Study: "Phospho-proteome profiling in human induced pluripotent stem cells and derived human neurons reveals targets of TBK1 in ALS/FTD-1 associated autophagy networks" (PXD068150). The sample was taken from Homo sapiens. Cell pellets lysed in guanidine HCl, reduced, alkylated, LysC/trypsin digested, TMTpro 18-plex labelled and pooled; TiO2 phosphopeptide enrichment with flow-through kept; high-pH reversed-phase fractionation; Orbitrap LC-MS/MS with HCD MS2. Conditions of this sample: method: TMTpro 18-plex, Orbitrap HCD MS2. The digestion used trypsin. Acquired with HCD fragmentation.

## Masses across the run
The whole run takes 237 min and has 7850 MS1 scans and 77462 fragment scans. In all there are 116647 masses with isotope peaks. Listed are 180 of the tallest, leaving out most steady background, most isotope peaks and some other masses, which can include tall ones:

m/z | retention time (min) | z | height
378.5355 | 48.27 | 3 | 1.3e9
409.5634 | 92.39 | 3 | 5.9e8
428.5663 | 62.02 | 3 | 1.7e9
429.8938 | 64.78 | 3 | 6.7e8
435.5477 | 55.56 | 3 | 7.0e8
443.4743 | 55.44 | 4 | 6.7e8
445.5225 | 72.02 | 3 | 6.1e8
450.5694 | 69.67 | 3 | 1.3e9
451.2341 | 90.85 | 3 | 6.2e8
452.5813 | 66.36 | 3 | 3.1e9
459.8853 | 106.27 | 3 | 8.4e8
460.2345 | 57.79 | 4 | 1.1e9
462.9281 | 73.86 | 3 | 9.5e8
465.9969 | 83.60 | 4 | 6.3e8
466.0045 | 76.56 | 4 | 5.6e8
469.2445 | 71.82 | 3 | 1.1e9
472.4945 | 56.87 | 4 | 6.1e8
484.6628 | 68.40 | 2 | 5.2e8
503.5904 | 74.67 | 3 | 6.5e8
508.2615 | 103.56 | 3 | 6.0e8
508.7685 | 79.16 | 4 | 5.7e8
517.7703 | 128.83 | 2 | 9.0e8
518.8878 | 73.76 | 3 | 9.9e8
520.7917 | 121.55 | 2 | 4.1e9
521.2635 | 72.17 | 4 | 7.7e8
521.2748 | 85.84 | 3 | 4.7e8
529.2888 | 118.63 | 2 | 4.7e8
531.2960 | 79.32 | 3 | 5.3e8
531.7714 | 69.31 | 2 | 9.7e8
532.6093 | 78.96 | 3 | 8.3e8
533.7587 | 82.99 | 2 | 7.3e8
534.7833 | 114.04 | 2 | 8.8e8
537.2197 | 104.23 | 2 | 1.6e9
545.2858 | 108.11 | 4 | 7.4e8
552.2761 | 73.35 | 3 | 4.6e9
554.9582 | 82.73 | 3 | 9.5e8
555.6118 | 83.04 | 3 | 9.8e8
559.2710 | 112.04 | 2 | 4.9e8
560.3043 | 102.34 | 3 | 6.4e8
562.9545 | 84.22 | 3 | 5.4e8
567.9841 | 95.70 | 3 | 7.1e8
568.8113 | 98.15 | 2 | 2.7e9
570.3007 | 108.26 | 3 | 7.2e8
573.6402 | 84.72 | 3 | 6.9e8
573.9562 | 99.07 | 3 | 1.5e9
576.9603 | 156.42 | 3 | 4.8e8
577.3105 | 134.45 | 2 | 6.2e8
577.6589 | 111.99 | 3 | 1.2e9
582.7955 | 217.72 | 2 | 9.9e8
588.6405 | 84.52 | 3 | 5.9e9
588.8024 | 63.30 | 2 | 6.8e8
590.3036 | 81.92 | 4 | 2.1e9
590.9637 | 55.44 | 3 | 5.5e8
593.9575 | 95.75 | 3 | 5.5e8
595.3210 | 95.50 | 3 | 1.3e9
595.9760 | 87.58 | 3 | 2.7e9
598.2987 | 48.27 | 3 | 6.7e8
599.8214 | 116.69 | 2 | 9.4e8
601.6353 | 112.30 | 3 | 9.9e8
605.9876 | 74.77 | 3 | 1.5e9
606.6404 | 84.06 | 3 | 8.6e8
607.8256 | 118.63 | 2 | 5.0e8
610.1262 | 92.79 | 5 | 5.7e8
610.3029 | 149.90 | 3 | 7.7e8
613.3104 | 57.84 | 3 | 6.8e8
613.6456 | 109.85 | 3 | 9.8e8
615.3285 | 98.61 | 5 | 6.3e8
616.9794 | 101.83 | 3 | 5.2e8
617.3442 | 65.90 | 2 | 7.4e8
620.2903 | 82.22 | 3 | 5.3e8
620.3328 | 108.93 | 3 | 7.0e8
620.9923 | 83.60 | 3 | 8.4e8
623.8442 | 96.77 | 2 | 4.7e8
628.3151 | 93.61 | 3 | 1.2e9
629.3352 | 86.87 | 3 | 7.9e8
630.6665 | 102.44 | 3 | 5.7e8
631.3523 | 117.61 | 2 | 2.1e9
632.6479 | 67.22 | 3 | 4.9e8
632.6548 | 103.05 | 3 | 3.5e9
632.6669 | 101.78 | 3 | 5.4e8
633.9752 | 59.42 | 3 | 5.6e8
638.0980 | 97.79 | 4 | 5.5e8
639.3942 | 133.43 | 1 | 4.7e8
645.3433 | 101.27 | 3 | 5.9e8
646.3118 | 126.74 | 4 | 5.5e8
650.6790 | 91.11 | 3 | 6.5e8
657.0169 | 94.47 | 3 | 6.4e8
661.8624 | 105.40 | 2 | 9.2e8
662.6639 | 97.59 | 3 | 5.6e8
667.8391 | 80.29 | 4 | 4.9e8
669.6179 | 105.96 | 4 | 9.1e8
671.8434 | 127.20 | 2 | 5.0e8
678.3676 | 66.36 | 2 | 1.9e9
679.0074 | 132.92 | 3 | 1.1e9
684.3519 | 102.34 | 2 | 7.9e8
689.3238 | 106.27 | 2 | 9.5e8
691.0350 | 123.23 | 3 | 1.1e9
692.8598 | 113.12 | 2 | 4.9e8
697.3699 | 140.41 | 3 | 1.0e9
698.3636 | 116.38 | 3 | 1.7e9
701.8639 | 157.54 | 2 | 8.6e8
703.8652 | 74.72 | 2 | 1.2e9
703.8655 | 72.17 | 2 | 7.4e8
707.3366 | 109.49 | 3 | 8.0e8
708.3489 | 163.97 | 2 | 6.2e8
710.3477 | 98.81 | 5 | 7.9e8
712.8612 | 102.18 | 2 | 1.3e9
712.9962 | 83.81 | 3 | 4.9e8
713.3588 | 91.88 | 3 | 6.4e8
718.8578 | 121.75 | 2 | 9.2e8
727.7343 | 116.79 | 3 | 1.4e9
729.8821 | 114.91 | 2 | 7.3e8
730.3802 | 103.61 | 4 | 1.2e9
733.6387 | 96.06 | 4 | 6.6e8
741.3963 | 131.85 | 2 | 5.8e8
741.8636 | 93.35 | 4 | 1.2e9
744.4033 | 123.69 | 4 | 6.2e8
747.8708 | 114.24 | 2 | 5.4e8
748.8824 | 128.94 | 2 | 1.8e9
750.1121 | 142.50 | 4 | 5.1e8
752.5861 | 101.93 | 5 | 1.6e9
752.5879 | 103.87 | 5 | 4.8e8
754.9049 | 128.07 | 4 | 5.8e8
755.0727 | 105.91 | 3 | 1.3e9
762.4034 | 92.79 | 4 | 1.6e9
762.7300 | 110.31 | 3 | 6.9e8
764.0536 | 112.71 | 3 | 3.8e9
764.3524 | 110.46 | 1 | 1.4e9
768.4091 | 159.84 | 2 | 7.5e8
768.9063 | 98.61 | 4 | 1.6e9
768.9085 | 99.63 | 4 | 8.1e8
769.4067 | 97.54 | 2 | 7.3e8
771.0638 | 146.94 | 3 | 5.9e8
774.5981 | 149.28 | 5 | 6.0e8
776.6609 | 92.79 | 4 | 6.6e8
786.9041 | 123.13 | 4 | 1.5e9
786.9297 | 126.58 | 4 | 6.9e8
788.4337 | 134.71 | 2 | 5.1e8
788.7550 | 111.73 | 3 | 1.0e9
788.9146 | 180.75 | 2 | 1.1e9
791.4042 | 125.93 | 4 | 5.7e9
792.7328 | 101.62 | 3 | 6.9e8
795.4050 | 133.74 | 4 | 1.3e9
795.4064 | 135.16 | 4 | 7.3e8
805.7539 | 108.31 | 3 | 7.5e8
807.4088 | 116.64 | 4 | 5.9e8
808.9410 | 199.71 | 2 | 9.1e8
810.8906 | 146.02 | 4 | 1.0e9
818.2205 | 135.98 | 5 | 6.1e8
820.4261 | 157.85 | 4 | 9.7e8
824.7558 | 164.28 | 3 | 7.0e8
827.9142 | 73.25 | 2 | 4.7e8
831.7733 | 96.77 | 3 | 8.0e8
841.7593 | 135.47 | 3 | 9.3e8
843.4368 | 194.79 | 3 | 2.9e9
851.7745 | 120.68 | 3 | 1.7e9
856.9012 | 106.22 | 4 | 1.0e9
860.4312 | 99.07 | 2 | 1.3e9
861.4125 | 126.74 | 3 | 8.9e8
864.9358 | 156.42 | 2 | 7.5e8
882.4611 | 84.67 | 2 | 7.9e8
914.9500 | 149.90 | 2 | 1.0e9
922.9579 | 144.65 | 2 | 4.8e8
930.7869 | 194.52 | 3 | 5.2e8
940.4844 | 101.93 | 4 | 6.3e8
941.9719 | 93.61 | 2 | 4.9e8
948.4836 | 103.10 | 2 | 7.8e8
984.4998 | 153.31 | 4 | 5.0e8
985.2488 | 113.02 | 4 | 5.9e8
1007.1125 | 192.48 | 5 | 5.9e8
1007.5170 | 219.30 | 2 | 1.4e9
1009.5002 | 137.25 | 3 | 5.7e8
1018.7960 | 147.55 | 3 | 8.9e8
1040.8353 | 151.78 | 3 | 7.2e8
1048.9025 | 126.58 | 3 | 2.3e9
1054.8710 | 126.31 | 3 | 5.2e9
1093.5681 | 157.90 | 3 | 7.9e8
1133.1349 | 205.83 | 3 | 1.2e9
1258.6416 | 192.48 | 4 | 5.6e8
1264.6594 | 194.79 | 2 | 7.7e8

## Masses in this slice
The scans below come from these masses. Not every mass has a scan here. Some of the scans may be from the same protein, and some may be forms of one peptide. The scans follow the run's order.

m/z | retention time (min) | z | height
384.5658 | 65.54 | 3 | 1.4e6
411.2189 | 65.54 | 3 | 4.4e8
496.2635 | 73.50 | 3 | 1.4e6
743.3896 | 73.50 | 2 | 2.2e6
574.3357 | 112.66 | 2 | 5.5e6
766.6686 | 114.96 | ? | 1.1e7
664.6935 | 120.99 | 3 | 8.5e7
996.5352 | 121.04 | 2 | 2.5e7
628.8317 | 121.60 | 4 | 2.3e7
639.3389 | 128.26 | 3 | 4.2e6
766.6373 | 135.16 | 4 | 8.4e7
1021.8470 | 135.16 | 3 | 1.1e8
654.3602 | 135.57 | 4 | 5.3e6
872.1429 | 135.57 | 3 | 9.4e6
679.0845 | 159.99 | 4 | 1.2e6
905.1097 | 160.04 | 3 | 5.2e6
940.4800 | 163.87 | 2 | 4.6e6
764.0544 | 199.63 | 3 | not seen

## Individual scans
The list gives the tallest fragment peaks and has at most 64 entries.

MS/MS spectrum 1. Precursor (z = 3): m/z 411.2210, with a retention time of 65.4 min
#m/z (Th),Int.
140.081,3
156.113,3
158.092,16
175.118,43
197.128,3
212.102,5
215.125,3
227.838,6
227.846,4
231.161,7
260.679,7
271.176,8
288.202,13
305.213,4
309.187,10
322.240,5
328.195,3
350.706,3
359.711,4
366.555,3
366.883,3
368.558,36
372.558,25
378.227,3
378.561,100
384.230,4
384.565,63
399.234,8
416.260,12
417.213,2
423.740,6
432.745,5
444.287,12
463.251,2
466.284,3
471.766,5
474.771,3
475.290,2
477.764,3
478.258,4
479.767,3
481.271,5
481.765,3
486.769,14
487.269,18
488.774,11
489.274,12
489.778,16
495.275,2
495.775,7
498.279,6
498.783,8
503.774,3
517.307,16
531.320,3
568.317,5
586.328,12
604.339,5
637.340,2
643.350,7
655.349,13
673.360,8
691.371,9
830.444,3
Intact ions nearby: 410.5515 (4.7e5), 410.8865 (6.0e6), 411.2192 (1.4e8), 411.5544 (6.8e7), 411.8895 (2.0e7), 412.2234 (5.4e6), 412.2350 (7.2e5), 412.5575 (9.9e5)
Labelled peaks:
- 175.118: y(1)
- 288.202: y(2)
- 416.260: y(3)
- 517.307: y(4)
- 231.161: b(1)^2+
- 158.092: y(1)-NH3
- 271.176: y(2)-NH3
- 399.234: y(3)-NH3
- 586.328: y(5)-H3PO4
- 673.360: y(6)-H3PO4
- 531.320: b(2)-NH3
- 309.187: b(3)-H3PO4^2+
- 359.711: b(4)-H3PO4^2+
- 423.740: b(5)-H3PO4^2+
- 378.561: p-H3PO4^3+
- 305.213: tag ion
Likeliest peptide: [TMTpro]-RSS[Phospho]TQLR
Certainty: 0.55
Could also be: [TMTpro]-RS[Phospho]STQLR (confidence 0.45)
Source protein: Tumor necrosis factor receptor superfamily member 8 (TNFRSF8, P28908)

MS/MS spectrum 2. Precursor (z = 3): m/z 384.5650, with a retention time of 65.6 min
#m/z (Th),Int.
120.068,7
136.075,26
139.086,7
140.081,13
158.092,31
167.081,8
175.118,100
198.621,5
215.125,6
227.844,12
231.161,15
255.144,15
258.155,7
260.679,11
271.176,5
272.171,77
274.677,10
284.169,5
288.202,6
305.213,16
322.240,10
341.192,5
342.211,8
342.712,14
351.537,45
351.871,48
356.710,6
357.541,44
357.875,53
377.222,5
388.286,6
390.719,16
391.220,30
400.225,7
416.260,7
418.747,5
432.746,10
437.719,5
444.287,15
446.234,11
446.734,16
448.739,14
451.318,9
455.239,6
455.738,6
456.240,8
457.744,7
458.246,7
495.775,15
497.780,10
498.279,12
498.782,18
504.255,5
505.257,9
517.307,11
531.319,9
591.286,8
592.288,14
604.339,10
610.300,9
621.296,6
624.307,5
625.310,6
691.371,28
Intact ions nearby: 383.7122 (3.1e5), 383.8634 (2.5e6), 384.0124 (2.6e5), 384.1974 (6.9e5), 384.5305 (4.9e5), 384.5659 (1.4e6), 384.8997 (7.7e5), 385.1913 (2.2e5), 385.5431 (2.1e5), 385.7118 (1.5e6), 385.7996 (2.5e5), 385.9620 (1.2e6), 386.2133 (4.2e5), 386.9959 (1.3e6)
Labelled peaks:
- 175.118: y(1)
- 288.202: y(2)
- 416.260: y(3)
- 517.307: y(4)
- 604.339: y(5)
- 691.371: y(6)
- 231.161: b(1)^2+
- 274.677: b(2)^2+
- 432.746: b(5)^2+
- 158.092: y(1)-NH3
- 271.176: y(2)-NH3
- 531.319: b(2)-NH3
- 305.213: tag ion
Likeliest peptide: [TMTpro]-RSSTQLR
Certainty: 0.99
Source protein: Tumor necrosis factor receptor superfamily member 8 (TNFRSF8, P28908)

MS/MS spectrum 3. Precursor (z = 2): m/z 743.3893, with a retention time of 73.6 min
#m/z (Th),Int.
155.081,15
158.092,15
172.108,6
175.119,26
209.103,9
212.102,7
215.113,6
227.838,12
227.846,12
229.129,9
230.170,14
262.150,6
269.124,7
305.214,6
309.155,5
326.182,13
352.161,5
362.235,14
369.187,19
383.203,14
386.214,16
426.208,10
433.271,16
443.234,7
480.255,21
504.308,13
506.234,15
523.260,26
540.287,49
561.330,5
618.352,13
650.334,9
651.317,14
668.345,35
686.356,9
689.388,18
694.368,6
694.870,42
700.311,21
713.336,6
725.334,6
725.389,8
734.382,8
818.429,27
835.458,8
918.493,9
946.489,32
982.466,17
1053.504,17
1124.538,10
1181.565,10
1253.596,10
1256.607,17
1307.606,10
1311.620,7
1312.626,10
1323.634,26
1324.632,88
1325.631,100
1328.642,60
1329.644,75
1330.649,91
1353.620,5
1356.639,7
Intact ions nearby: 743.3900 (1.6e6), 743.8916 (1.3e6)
Labelled peaks:
- 175.119: y(1)
- 386.214: y(4)
- 443.234: y(5)
- 540.287: y(6)
- 668.345: y(7)
- 982.466: y(11)
- 1053.504: y(12)
- 1124.538: y(13)
- 362.235: b(1)
- 433.271: b(2)
- 504.308: b(3)
- 561.330: b(4)
- 618.352: b(5)
- 689.388: b(6)
- 818.429: b(7)
- 946.489: b(8)
- 158.092: y(1)-NH3
- 215.113: y(2)-NH3
- 369.187: y(4)-NH3
- 426.208: y(5)-NH3
- 523.260: y(6)-NH3
- 651.317: y(7)-NH3
- 918.493: a(8)
- 734.382: p-H2O^2+
- 212.102: GPG internal
- 269.124: GPGG internal
- 309.155: PGPG internal
- 305.214: tag ion
Likeliest peptide: [TMTpro]-GAAGGAEQPGPGGR
Certainty: 0.99
Source protein: Ethanolamine-phosphate cytidylyltransferase (PCYT2, Q99447)

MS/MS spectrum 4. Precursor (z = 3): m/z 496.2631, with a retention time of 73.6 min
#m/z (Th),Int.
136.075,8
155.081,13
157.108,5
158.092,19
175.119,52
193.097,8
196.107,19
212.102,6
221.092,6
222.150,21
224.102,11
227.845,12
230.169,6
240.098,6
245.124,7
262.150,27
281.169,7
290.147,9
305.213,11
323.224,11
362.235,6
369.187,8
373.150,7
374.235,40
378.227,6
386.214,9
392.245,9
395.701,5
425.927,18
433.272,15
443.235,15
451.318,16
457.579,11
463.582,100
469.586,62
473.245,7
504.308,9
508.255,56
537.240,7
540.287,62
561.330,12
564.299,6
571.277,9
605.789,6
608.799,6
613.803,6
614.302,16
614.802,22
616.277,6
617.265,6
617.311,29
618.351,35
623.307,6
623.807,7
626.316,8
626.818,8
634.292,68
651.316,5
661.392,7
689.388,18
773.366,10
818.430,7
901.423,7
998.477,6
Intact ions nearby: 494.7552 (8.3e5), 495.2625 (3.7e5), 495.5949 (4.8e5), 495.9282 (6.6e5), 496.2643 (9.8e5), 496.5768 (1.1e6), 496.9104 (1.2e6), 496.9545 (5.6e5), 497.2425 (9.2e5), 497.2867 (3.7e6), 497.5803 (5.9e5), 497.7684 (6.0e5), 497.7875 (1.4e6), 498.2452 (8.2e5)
Labelled peaks:
- 175.119: y(1)
- 386.214: y(4)
- 443.235: y(5)
- 540.287: y(6)
- 362.235: b(1)
- 433.272: b(2)
- 504.308: b(3)
- 561.330: b(4)
- 618.351: b(5)
- 689.388: b(6)
- 818.430: b(7)
- 157.108: y(1)-H2O
- 158.092: y(1)-NH3
- 369.187: y(4)-NH3
- 651.316: y(7)-NH3
- 661.392: a(6)
- 212.102: GPG internal
- 305.213: tag ion
Likeliest peptide: [TMTpro]-GAAGGAEQPGPGGR via the M+1 peak
Certainty: 0.99
Source protein: Ethanolamine-phosphate cytidylyltransferase (PCYT2, Q99447)

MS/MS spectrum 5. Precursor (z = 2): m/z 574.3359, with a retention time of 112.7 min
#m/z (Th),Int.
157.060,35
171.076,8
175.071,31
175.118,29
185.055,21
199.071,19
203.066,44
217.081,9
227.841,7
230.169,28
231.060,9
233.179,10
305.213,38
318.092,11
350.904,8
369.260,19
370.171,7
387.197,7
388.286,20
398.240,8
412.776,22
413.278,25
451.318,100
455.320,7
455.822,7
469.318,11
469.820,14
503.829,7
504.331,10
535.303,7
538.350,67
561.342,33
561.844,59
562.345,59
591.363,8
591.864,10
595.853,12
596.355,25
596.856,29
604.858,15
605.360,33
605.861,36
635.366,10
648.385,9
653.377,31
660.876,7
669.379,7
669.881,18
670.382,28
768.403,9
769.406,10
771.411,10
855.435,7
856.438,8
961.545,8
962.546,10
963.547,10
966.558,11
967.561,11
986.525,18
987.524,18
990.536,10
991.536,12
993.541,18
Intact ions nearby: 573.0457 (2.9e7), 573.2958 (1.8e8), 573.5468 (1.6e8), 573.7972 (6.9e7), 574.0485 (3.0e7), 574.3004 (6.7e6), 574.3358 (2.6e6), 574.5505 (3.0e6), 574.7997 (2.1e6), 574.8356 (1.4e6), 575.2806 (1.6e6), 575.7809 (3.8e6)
Labelled peaks:
- 175.118: y(1)
- 387.197: y(3)
- 535.303: b(2)
- 648.385: b(3)
- 370.171: y(3)-NH3
- 305.213: tag ion
Likeliest peptide: [TMTpro]-TEIIPDR
Certainty: 0.90
Source protein: Ethanolamine-phosphate cytidylyltransferase (PCYT2, Q99447)

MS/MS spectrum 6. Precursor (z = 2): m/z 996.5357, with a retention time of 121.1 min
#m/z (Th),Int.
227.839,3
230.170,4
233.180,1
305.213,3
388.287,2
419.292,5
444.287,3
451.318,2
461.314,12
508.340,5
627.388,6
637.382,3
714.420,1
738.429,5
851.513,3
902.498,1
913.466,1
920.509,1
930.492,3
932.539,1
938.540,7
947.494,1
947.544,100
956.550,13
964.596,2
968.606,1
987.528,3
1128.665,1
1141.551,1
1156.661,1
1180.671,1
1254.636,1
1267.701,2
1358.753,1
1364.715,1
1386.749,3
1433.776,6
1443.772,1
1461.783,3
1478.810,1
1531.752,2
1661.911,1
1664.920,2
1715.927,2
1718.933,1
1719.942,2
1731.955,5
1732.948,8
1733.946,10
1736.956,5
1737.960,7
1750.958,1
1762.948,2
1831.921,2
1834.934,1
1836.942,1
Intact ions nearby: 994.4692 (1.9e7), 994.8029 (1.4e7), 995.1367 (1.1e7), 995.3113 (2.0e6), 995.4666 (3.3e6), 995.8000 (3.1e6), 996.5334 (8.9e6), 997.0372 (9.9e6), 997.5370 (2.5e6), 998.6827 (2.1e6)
Labelled peaks:
- 451.318: y(1)
- 508.340: y(2)
- 637.382: y(3)
- 738.429: y(4)
- 851.513: y(5)
- 964.596: y(6)
- 1180.671: y(8)
- 1267.701: y(9)
- 1531.752: y(11)
- 461.314: b(1)
- 1141.551: b(7)
- 1254.636: b(8)
- 1433.776: y(11)-H3PO4
- 627.388: b(3)-H3PO4
- 714.420: b(4)-H3PO4
- 930.492: b(6)-H3PO4
- 1156.661: b(8)-H3PO4
- 1386.749: b(10)-H3PO4
- 1443.772: b(11)-H3PO4
- 947.544: p-H3PO4^2+
- 987.528: p-H2O^2+
- 305.213: tag ion
Likeliest peptide: [TMTpro]-RPS[Phospho]SSEIITEGK[TMTpro]
Certainty: 0.95
Source protein: Sentrin-specific protease 7 (SENP7, Q9BQF6)

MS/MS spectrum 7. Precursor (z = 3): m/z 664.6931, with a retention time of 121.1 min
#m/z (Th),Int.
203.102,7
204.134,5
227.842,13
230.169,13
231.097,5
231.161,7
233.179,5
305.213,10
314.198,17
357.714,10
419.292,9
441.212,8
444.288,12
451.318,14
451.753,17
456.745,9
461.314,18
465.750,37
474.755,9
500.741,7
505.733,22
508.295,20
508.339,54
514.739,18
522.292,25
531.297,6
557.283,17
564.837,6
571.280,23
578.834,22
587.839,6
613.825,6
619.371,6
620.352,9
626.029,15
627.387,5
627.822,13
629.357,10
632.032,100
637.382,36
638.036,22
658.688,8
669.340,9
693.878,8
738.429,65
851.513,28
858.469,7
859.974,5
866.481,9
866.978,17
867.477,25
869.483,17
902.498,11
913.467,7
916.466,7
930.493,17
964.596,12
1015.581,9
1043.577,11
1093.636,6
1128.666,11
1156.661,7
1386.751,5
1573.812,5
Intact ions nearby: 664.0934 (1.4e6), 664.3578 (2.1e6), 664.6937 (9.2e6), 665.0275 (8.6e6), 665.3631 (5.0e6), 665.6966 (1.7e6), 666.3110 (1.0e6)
Same neutral mass as scan 6, at another charge and at about the same time. Recurring here: that scan's b(1), y(1), y(2), y(3), y(4), y(5) and y(6).
Labelled peaks:
- 451.318: y(1)
- 508.339: y(2)
- 637.382: y(3)
- 738.429: y(4)
- 851.513: y(5)
- 964.596: y(6)
- 1093.636: y(7)
- 461.314: b(1)
- 231.161: b(1)^2+
- 514.739: b(6)^2+
- 571.280: b(7)^2+
- 627.822: b(8)^2+
- 619.371: y(3)-H2O
- 620.352: y(3)-NH3
- 627.387: b(3)-H3PO4
- 314.198: b(3)-H3PO4^2+
- 357.714: b(4)-H3PO4^2+
- 441.212: b(5)-H2O^2+
- 930.493: b(6)-H3PO4
- 465.750: b(6)-H3PO4^2+
- 505.733: b(6)-H2O^2+
- 1043.577: b(7)-H3PO4
- 522.292: b(7)-H3PO4^2+
- 1156.661: b(8)-H3PO4
- 578.834: b(8)-H3PO4^2+
- 629.357: b(9)-H3PO4^2+
- 669.340: b(9)-H2O^2+
- 1386.751: b(10)-H3PO4
- 693.878: b(10)-H3PO4^2+
- 632.032: p-H3PO4^3+
- 658.688: p-H2O^3+
- 203.102: TE-CO internal
- 231.097: TE internal
- 305.213: tag ion
Likeliest peptide: [TMTpro]-RPS[Phospho]SSEIITEGK[TMTpro]
Certainty: 0.95
Source protein: Sentrin-specific protease 7 (SENP7, Q9BQF6)

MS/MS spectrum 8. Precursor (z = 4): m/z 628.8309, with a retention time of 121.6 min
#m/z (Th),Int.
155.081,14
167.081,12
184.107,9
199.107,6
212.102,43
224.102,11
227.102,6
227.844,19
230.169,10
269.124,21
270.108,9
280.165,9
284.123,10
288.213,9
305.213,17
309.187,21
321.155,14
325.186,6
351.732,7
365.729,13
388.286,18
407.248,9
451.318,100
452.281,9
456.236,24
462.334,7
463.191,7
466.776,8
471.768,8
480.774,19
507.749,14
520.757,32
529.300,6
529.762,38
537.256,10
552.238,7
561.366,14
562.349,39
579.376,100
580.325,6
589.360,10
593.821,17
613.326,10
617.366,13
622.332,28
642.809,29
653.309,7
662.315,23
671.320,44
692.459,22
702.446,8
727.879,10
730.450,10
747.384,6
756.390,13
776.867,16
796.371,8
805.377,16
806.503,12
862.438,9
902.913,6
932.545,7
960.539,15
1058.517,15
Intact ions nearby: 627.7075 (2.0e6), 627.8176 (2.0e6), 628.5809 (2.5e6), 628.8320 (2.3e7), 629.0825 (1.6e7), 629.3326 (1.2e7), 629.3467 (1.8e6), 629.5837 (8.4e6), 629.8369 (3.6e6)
Labelled peaks:
- 451.318: y(1)
- 579.376: y(2)
- 692.459: y(3)
- 806.503: y(4)
- 452.281: y(5)^2+
- 1058.517: b(6)
- 529.762: b(6)^2+
- 642.809: b(8)^2+
- 671.320: b(9)^2+
- 776.867: b(11)^2+
- 805.377: b(12)^2+
- 561.366: y(2)-H2O
- 562.349: y(2)-NH3
- 617.366: b(3)-H3PO4
- 309.187: b(3)-H3PO4^2+
- 730.450: b(4)-H3PO4
- 365.729: b(4)-H3PO4^2+
- 456.236: b(5)-H2O^2+
- 960.539: b(6)-H3PO4
- 480.774: b(6)-H3PO4^2+
- 520.757: b(6)-H2O^2+
- 529.300: b(7)-H3PO4^2+
- 593.821: b(8)-H3PO4^2+
- 622.332: b(9)-H3PO4^2+
- 662.315: b(9)-H2O^2+
- 727.879: b(11)-H3PO4^2+
- 756.390: b(12)-H3PO4^2+
- 796.371: b(12)-H2O^2+
- 155.081: GP internal
- 184.107: PN-CO internal
- 199.107: EP-CO internal
- 212.102: PN internal
- 227.102: EP internal
- 269.124: GPN internal
- 284.123: PEG internal
- 325.186: PNI internal
- 552.238: PEGPNG internal
- 305.213: tag ion
Likeliest peptide: [TMTpro]-RSS[Phospho]ITEPEGPNGPNIQK[TMTpro]
Certainty: 0.65
Could also be: [TMTpro]-RS[Phospho]SITEPEGPNGPNIQK[TMTpro] (confidence 0.35)
Source protein: Apoptosis-stimulating of p53 protein 2 (TP53BP2, Q13625)

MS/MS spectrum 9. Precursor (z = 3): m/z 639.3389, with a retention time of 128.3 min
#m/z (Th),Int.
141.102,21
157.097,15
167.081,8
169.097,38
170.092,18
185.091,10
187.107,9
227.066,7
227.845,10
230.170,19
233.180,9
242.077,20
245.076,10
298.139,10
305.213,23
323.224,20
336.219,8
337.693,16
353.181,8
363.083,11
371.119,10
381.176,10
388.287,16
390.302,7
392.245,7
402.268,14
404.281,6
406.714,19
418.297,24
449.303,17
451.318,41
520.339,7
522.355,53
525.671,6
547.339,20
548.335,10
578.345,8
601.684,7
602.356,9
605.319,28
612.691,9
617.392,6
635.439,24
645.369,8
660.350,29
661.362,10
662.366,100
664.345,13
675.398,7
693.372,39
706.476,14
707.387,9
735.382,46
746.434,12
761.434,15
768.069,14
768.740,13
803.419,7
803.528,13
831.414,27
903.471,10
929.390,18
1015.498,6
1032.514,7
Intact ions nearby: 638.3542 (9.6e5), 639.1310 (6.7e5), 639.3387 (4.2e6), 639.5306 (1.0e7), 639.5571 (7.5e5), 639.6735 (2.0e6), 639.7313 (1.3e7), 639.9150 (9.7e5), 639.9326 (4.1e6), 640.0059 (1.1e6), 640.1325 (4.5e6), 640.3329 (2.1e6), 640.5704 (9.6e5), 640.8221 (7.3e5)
Labelled peaks:
- 451.318: y(1)
- 522.355: y(2)
- 635.439: y(3)
- 706.476: y(4)
- 803.528: y(5)
- 402.268: y(5)^2+
- 392.245: b(1)
- 929.390: b(6)
- 605.319: b(4)-H3PO4
- 831.414: b(6)-H3PO4
- 1015.498: b(8)-H3PO4
- 353.181: PSPA internal
- 305.213: tag ion
Likeliest peptide: [TMTpro]-SSGS[Phospho]PEPSPAIAK[TMTpro]
Certainty: 0.90
Could also be: [TMTpro]-SS[Phospho]GSPEPSPAIAK[TMTpro] (confidence 0.05)
Source protein: DDB1- and CUL4-associated factor 15 (DCAF15, Q66K64)

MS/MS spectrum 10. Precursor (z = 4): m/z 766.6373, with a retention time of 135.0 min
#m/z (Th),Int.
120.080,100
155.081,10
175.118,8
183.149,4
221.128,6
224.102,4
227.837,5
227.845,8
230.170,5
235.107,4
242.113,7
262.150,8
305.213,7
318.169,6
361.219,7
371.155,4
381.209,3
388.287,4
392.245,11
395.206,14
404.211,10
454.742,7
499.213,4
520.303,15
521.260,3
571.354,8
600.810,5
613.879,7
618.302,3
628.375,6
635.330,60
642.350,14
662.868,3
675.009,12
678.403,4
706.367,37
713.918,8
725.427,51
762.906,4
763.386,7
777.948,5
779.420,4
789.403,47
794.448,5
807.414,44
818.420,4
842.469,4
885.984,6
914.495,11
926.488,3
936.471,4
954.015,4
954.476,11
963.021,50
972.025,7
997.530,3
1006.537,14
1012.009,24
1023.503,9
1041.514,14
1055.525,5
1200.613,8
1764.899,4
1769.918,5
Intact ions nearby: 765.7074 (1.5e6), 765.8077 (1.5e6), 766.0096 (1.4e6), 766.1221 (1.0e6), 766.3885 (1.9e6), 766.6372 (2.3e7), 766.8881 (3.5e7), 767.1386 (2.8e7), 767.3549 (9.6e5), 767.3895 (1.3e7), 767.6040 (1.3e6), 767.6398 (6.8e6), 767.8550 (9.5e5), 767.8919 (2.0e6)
Labelled peaks:
- 175.118: y(1)
- 262.150: y(2)
- 361.219: y(3)
- 571.354: y(5)
- 628.375: y(6)
- 725.427: y(7)
- 662.868: y(9)^2+
- 762.906: y(11)^2+
- 1012.009: y(16)^2+
- 675.009: y(16)^3+
- 1055.525: y(17)^2+
- 392.245: b(1)
- 520.303: b(2)
- 635.330: b(3)
- 706.367: b(4)
- 807.414: b(5)
- 954.476: b(6)
- 1041.514: b(7)
- 794.448: y(8)-H3PO4
- 613.879: y(9)-H3PO4^2+
- 678.403: y(10)-H3PO4^2+
- 713.918: y(11)-H3PO4^2+
- 777.948: y(12)-H3PO4^2+
- 818.420: y(12)-NH3^2+
- 842.469: y(13)-H3PO4^2+
- 885.984: y(14)-H3PO4^2+
- 914.495: y(15)-H3PO4^2+
- 963.021: y(16)-H3PO4^2+
- 1006.537: y(17)-H3PO4^2+
- 618.302: b(3)-NH3
- 789.403: b(5)-H2O
- 936.471: b(6)-H2O
- 1023.503: b(7)-H2O
- 779.420: a(5)
- 926.488: a(6)
- 155.081: PG internal
- 224.102: SPG-H2O internal
- 235.107: FS internal
- 242.113: SPG internal
- 371.155: PGSE internal
- 499.213: PGSEQ internal
- 120.080: immonium F
- 305.213: tag ion
Likeliest peptide: [TMTpro]-SQDATFSPGSEQAEK[TMTpro]S[Phospho]PGPIVSR
Certainty: 0.99
Source protein: Zinc finger C3HC-type protein 1 (ZC3HC1, Q86WB0)

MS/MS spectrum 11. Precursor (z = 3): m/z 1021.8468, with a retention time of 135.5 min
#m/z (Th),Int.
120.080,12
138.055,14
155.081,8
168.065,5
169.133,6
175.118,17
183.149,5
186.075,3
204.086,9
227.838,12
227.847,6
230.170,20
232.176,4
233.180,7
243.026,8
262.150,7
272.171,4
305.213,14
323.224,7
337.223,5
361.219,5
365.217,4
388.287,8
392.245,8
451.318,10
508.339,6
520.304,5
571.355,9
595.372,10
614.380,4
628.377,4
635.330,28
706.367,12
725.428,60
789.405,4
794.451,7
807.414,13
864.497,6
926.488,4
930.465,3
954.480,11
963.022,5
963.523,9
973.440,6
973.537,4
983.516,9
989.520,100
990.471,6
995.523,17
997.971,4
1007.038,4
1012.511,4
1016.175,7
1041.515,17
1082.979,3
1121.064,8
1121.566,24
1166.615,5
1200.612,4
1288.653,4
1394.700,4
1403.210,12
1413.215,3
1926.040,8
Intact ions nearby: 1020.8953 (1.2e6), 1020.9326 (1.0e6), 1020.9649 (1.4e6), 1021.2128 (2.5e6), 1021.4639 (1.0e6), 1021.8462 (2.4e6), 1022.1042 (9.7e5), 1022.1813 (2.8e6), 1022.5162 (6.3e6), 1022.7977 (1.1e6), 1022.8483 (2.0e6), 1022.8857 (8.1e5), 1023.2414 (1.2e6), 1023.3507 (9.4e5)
Same neutral mass as scan 10, in a different charge state. Recurring here: scan 10's b(6), b(7), y(1), y(2), y(3), y(5), y(6) and y(7).
Labelled peaks:
- 175.118: y(1)
- 262.150: y(2)
- 361.219: y(3)
- 571.355: y(5)
- 628.377: y(6)
- 725.428: y(7)
- 392.245: b(1)
- 520.304: b(2)
- 635.330: b(3)
- 706.367: b(4)
- 807.414: b(5)
- 954.480: b(6)
- 1041.515: b(7)
- 794.451: y(8)-H3PO4
- 963.022: y(16)-H3PO4^2+
- 789.405: b(5)-H2O
- 1121.064: b(16)-H3PO4^2+
- 926.488: a(6)
- 1016.175: p-NH3^3+
- 365.217: PGPI internal
- 120.080: immonium F
- 305.213: tag ion
- 963.523: y(16)-H3PO4^2+ isotope
Likeliest peptide: [TMTpro]-SQDATFSPGSEQAEK[TMTpro]S[Phospho]PGPIVSR
Certainty: 0.98
Source protein: Zinc finger C3HC-type protein 1 (ZC3HC1, Q86WB0)

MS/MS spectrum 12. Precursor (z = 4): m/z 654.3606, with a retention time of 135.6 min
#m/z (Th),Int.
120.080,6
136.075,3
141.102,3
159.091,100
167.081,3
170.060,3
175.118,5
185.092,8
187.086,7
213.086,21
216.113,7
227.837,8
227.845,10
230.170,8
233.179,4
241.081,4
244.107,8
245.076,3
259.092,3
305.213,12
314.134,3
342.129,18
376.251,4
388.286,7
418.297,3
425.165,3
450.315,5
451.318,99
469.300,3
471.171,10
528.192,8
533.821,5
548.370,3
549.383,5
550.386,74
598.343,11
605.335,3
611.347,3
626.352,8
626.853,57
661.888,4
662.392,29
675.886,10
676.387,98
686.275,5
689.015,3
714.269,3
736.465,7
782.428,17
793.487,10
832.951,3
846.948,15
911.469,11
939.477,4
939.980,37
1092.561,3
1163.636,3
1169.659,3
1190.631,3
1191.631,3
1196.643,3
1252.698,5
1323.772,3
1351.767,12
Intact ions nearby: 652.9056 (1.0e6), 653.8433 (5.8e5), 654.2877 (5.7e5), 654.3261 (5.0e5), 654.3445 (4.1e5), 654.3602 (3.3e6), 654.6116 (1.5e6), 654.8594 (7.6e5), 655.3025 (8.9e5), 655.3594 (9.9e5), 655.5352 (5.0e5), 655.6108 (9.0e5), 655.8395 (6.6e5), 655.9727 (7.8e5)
Labelled peaks:
- 451.318: y(1)
- 550.386: y(2)
- 736.465: y(3)
- 793.487: y(4)
- 376.251: b(1)
- 469.300: b(3)^2+
- 533.821: b(4)^2+
- 598.343: b(5)^2+
- 1252.698: b(6)
- 626.853: b(6)^2+
- 1351.767: b(7)
- 676.387: b(7)^2+
- 782.428: b(9)^2+
- 846.948: b(10)^2+
- 911.469: b(11)^2+
- 939.980: b(12)^2+
- 1323.772: a(7)
- 185.092: PD-CO internal
- 213.086: PD internal
- 216.113: GW-CO internal
- 241.081: EE-H2O internal
- 244.107: GW internal
- 245.076: DE internal
- 259.092: EE internal
- 342.129: PDE internal
- 471.171: PDEE internal
- 528.192: PDEEG internal
- 714.269: PDEEGW internal
- 159.091: immonium W
- 305.213: tag ion
Likeliest peptide: [TMTpro]-AK[TMTpro]EEEGVPDEEGWVK[TMTpro]
Certainty: 0.99
Source protein: Ribosomal RNA-processing protein 7 homolog A (RRP7A, Q9Y3A4) (or a close relative)

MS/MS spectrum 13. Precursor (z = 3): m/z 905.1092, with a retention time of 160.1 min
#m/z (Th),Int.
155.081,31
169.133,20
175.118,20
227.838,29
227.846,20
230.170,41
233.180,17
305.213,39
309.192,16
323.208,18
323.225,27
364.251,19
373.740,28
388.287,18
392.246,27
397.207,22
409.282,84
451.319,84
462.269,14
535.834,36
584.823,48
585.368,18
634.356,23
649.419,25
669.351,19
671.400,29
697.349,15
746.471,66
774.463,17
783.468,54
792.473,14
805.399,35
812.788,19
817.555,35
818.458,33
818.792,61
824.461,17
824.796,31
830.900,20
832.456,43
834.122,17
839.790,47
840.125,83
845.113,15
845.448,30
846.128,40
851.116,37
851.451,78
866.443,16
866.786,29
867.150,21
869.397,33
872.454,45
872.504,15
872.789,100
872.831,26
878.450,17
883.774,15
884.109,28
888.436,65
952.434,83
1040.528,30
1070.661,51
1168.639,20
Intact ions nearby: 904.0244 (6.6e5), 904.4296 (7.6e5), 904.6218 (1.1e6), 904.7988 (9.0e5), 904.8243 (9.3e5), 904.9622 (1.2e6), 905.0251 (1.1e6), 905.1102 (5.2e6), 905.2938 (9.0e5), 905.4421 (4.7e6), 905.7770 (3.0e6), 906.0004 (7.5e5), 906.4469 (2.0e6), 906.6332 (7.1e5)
Labelled peaks:
- 451.319: y(1)
- 817.555: y(4)
- 409.282: y(4)^2+
- 1168.639: y(7)
- 584.823: y(7)^2+
- 634.356: y(8)^2+
- 832.456: y(12)^2+
- 392.246: b(1)
- 697.349: b(4)
- 869.397: b(6)
- 1070.661: y(7)-H3PO4
- 535.834: y(7)-H3PO4^2+
- 585.368: y(8)-H3PO4^2+
- 783.468: y(12)-H3PO4^2+
- 805.399: b(6)-CH4SO
- 952.434: b(7)-H3PO4
- 364.251: a(1)
- 669.351: a(4)
- 872.454: p-H3PO4^3+
- 883.774: p-CH4SO^3+
- 397.207: PGLE internal
- 305.213: tag ion
- 872.789: p-H3PO4^3+ isotope
- 884.109: p-CH4SO^3+ isotope
Likeliest peptide: [TMTpro]-SM[Oxidation]GTGDT[Phospho]PGLEVPSS[Phospho]PLRK[TMTpro]
Certainty: 0.85
Could also be: [TMTpro]-SM[Oxidation]GTGDT[Phospho]PGLEVPS[Phospho]SPLRK[TMTpro] (confidence 0.05)
Source protein: Zinc finger C3HC-type protein 1 (ZC3HC1, Q86WB0)

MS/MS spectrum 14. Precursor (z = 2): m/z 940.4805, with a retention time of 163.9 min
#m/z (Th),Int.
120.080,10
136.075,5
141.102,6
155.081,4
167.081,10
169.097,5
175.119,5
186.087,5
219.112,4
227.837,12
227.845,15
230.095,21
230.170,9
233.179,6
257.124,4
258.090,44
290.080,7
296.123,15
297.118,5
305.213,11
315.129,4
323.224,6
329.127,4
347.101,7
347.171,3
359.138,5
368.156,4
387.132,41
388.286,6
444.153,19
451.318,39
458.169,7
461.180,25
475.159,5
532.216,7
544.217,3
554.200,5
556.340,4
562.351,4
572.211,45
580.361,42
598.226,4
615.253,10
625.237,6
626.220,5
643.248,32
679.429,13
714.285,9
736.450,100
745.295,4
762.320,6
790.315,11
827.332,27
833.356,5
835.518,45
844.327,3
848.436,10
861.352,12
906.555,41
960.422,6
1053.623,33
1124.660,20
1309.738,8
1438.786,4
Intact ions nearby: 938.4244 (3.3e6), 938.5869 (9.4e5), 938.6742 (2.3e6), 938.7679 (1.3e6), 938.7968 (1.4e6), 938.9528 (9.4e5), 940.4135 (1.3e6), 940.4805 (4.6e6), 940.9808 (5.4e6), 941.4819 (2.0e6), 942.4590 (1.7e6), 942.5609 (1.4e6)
Labelled peaks:
- 451.318: y(1)
- 580.361: y(2)
- 679.429: y(3)
- 736.450: y(4)
- 835.518: y(5)
- 906.555: y(6)
- 1053.623: y(7)
- 1124.660: y(8)
- 1309.738: y(10)
- 1438.786: y(11)
- 848.436: y(13)^2+
- 827.332: b(8)
- 562.351: y(2)-H2O
- 167.081: b(2)-H2O
- 141.102: AP-CO internal
- 169.097: AP internal
- 186.087: GQ internal
- 219.112: AF internal
- 230.095: PC[Carbamidomethyl]-CO internal
- 257.124: GQA internal
- 258.090: PC[Carbamidomethyl] internal
- 290.080: C[Carbamidomethyl]E internal
- 297.118: EGQ-H2O internal
- 315.129: EGQ internal
- 329.127: APC[Carbamidomethyl] internal
- 347.101: C[Carbamidomethyl]EG internal
- 347.171: QAF internal
- 387.132: PC[Carbamidomethyl]E internal
- 444.153: PC[Carbamidomethyl]EG internal
- 458.169: APC[Carbamidomethyl]E internal
- 475.159: C[Carbamidomethyl]EGQ internal
- 572.211: PC[Carbamidomethyl]EGQ internal
- 643.248: PC[Carbamidomethyl]EGQA internal
- 120.080: immonium F
- 305.213: tag ion
Likeliest peptide: [Acetyl]-AAPC[Carbamidomethyl]EGQAFAVGVEK[TMTpro]
Certainty: 0.99
Source protein: Zinc finger C3HC-type protein 1 (ZC3HC1, Q86WB0)

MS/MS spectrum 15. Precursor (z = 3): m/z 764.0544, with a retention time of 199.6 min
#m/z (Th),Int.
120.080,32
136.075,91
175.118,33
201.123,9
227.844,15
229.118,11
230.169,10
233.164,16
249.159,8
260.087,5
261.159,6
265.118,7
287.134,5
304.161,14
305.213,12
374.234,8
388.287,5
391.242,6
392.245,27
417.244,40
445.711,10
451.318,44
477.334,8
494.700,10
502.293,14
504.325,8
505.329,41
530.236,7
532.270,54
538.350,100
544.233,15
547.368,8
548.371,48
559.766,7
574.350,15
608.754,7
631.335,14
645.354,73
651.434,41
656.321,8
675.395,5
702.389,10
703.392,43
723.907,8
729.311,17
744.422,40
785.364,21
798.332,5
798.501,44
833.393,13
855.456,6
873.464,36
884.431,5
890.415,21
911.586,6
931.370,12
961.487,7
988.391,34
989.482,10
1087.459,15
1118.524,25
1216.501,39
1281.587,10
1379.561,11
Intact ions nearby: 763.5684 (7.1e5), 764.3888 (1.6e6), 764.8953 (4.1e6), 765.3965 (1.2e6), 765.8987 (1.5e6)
Labelled peaks:
- 451.318: y(1)
- 538.350: y(2)
- 651.434: y(3)
- 798.501: y(4)
- 911.586: y(5)
- 729.311: b(3)
- 931.370: b(5)
- 988.391: b(6)
- 1087.459: b(7)
- 1216.501: b(8)
- 1379.561: b(9)
- 391.242: y(4)-NH3^2+
- 502.293: b(2)-H3PO4
- 631.335: b(3)-H3PO4
- 798.332: b(4)-H2O
- 833.393: b(5)-H3PO4
- 890.415: b(6)-H3PO4
- 989.482: b(7)-H3PO4
- 1118.524: b(8)-H3PO4
- 1281.587: b(9)-H3PO4
- 201.123: IS internal
- 229.118: VE internal
- 233.164: IF-CO internal
- 260.087: SDG internal
- 261.159: IF internal
- 120.080: immonium F
- 136.075: immonium Y
- 305.213: tag ion
Likeliest peptide: [TMTpro]-S[Phospho]QESDGVEYIFISK[TMTpro]
Certainty: 0.99
Source protein: MAGUK p55 subfamily member 7 (MPP7, Q5T2T1)

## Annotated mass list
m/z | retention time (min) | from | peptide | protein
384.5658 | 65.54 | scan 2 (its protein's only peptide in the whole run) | [TMTpro]-RSSTQLR | TNFRSF8 (rests on one peptide)
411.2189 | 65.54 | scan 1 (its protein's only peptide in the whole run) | [TMTpro]-RSS[Phospho]TQLR (site uncertain) | TNFRSF8 (rests on one peptide)
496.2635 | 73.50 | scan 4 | [TMTpro]-GAAGGAEQPGPGGR via the M+1 peak | PCYT2
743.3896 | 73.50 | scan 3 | [TMTpro]-GAAGGAEQPGPGGR | PCYT2
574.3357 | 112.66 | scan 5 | [TMTpro]-TEIIPDR | PCYT2
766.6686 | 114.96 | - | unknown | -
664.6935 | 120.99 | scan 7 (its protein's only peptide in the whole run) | [TMTpro]-RPS[Phospho]SSEIITEGK[TMTpro] | SENP7 (rests on one peptide)
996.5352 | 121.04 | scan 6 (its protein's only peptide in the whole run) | [TMTpro]-RPS[Phospho]SSEIITEGK[TMTpro] | SENP7 (rests on one peptide)
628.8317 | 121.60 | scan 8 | [TMTpro]-RSS[Phospho]ITEPEGPNGPNIQK[TMTpro] (site uncertain) | TP53BP2
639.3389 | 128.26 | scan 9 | [TMTpro]-SSGS[Phospho]PEPSPAIAK[TMTpro] (site uncertain) | DCAF15
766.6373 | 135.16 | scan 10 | [TMTpro]-SQDATFSPGSEQAEK[TMTpro]S[Phospho]PGPIVSR | ZC3HC1
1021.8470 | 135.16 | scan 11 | [TMTpro]-SQDATFSPGSEQAEK[TMTpro]S[Phospho]PGPIVSR | ZC3HC1
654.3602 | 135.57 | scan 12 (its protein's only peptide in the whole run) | [TMTpro]-AK[TMTpro]EEEGVPDEEGWVK[TMTpro] | RRP7A (or a close relative) (rests on one peptide)
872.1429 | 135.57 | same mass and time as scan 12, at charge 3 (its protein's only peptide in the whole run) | [TMTpro]-AK[TMTpro]EEEGVPDEEGWVK[TMTpro] | RRP7A (or a close relative) (rests on one peptide)
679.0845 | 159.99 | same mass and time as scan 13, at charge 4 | [TMTpro]-SM[Oxidation]GTGDT[Phospho]PGLEVPSS[Phospho]PLRK[TMTpro] (site uncertain) | ZC3HC1
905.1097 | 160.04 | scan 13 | [TMTpro]-SM[Oxidation]GTGDT[Phospho]PGLEVPSS[Phospho]PLRK[TMTpro] (site uncertain) | ZC3HC1
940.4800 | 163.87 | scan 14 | [Acetyl]-AAPC[Carbamidomethyl]EGQAFAVGVEK[TMTpro] | ZC3HC1
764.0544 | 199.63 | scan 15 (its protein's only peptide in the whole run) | [TMTpro]-S[Phospho]QESDGVEYIFISK[TMTpro] | MPP7 (rests on one peptide)

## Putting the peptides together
- Scans 3, 4 and 5: 2 peptides of Ethanolamine-phosphate cytidylyltransferase (PCYT2, Q99447). These scans cover residues 7-20 and 310-316 of its 389 residues.
- Scans 10, 11, 13 and 14: 3 peptides of Zinc finger C3HC-type protein 1 (ZC3HC1, Q86WB0). These scans cover residues 2-16, 329-351 and 381-399 of its 502 residues.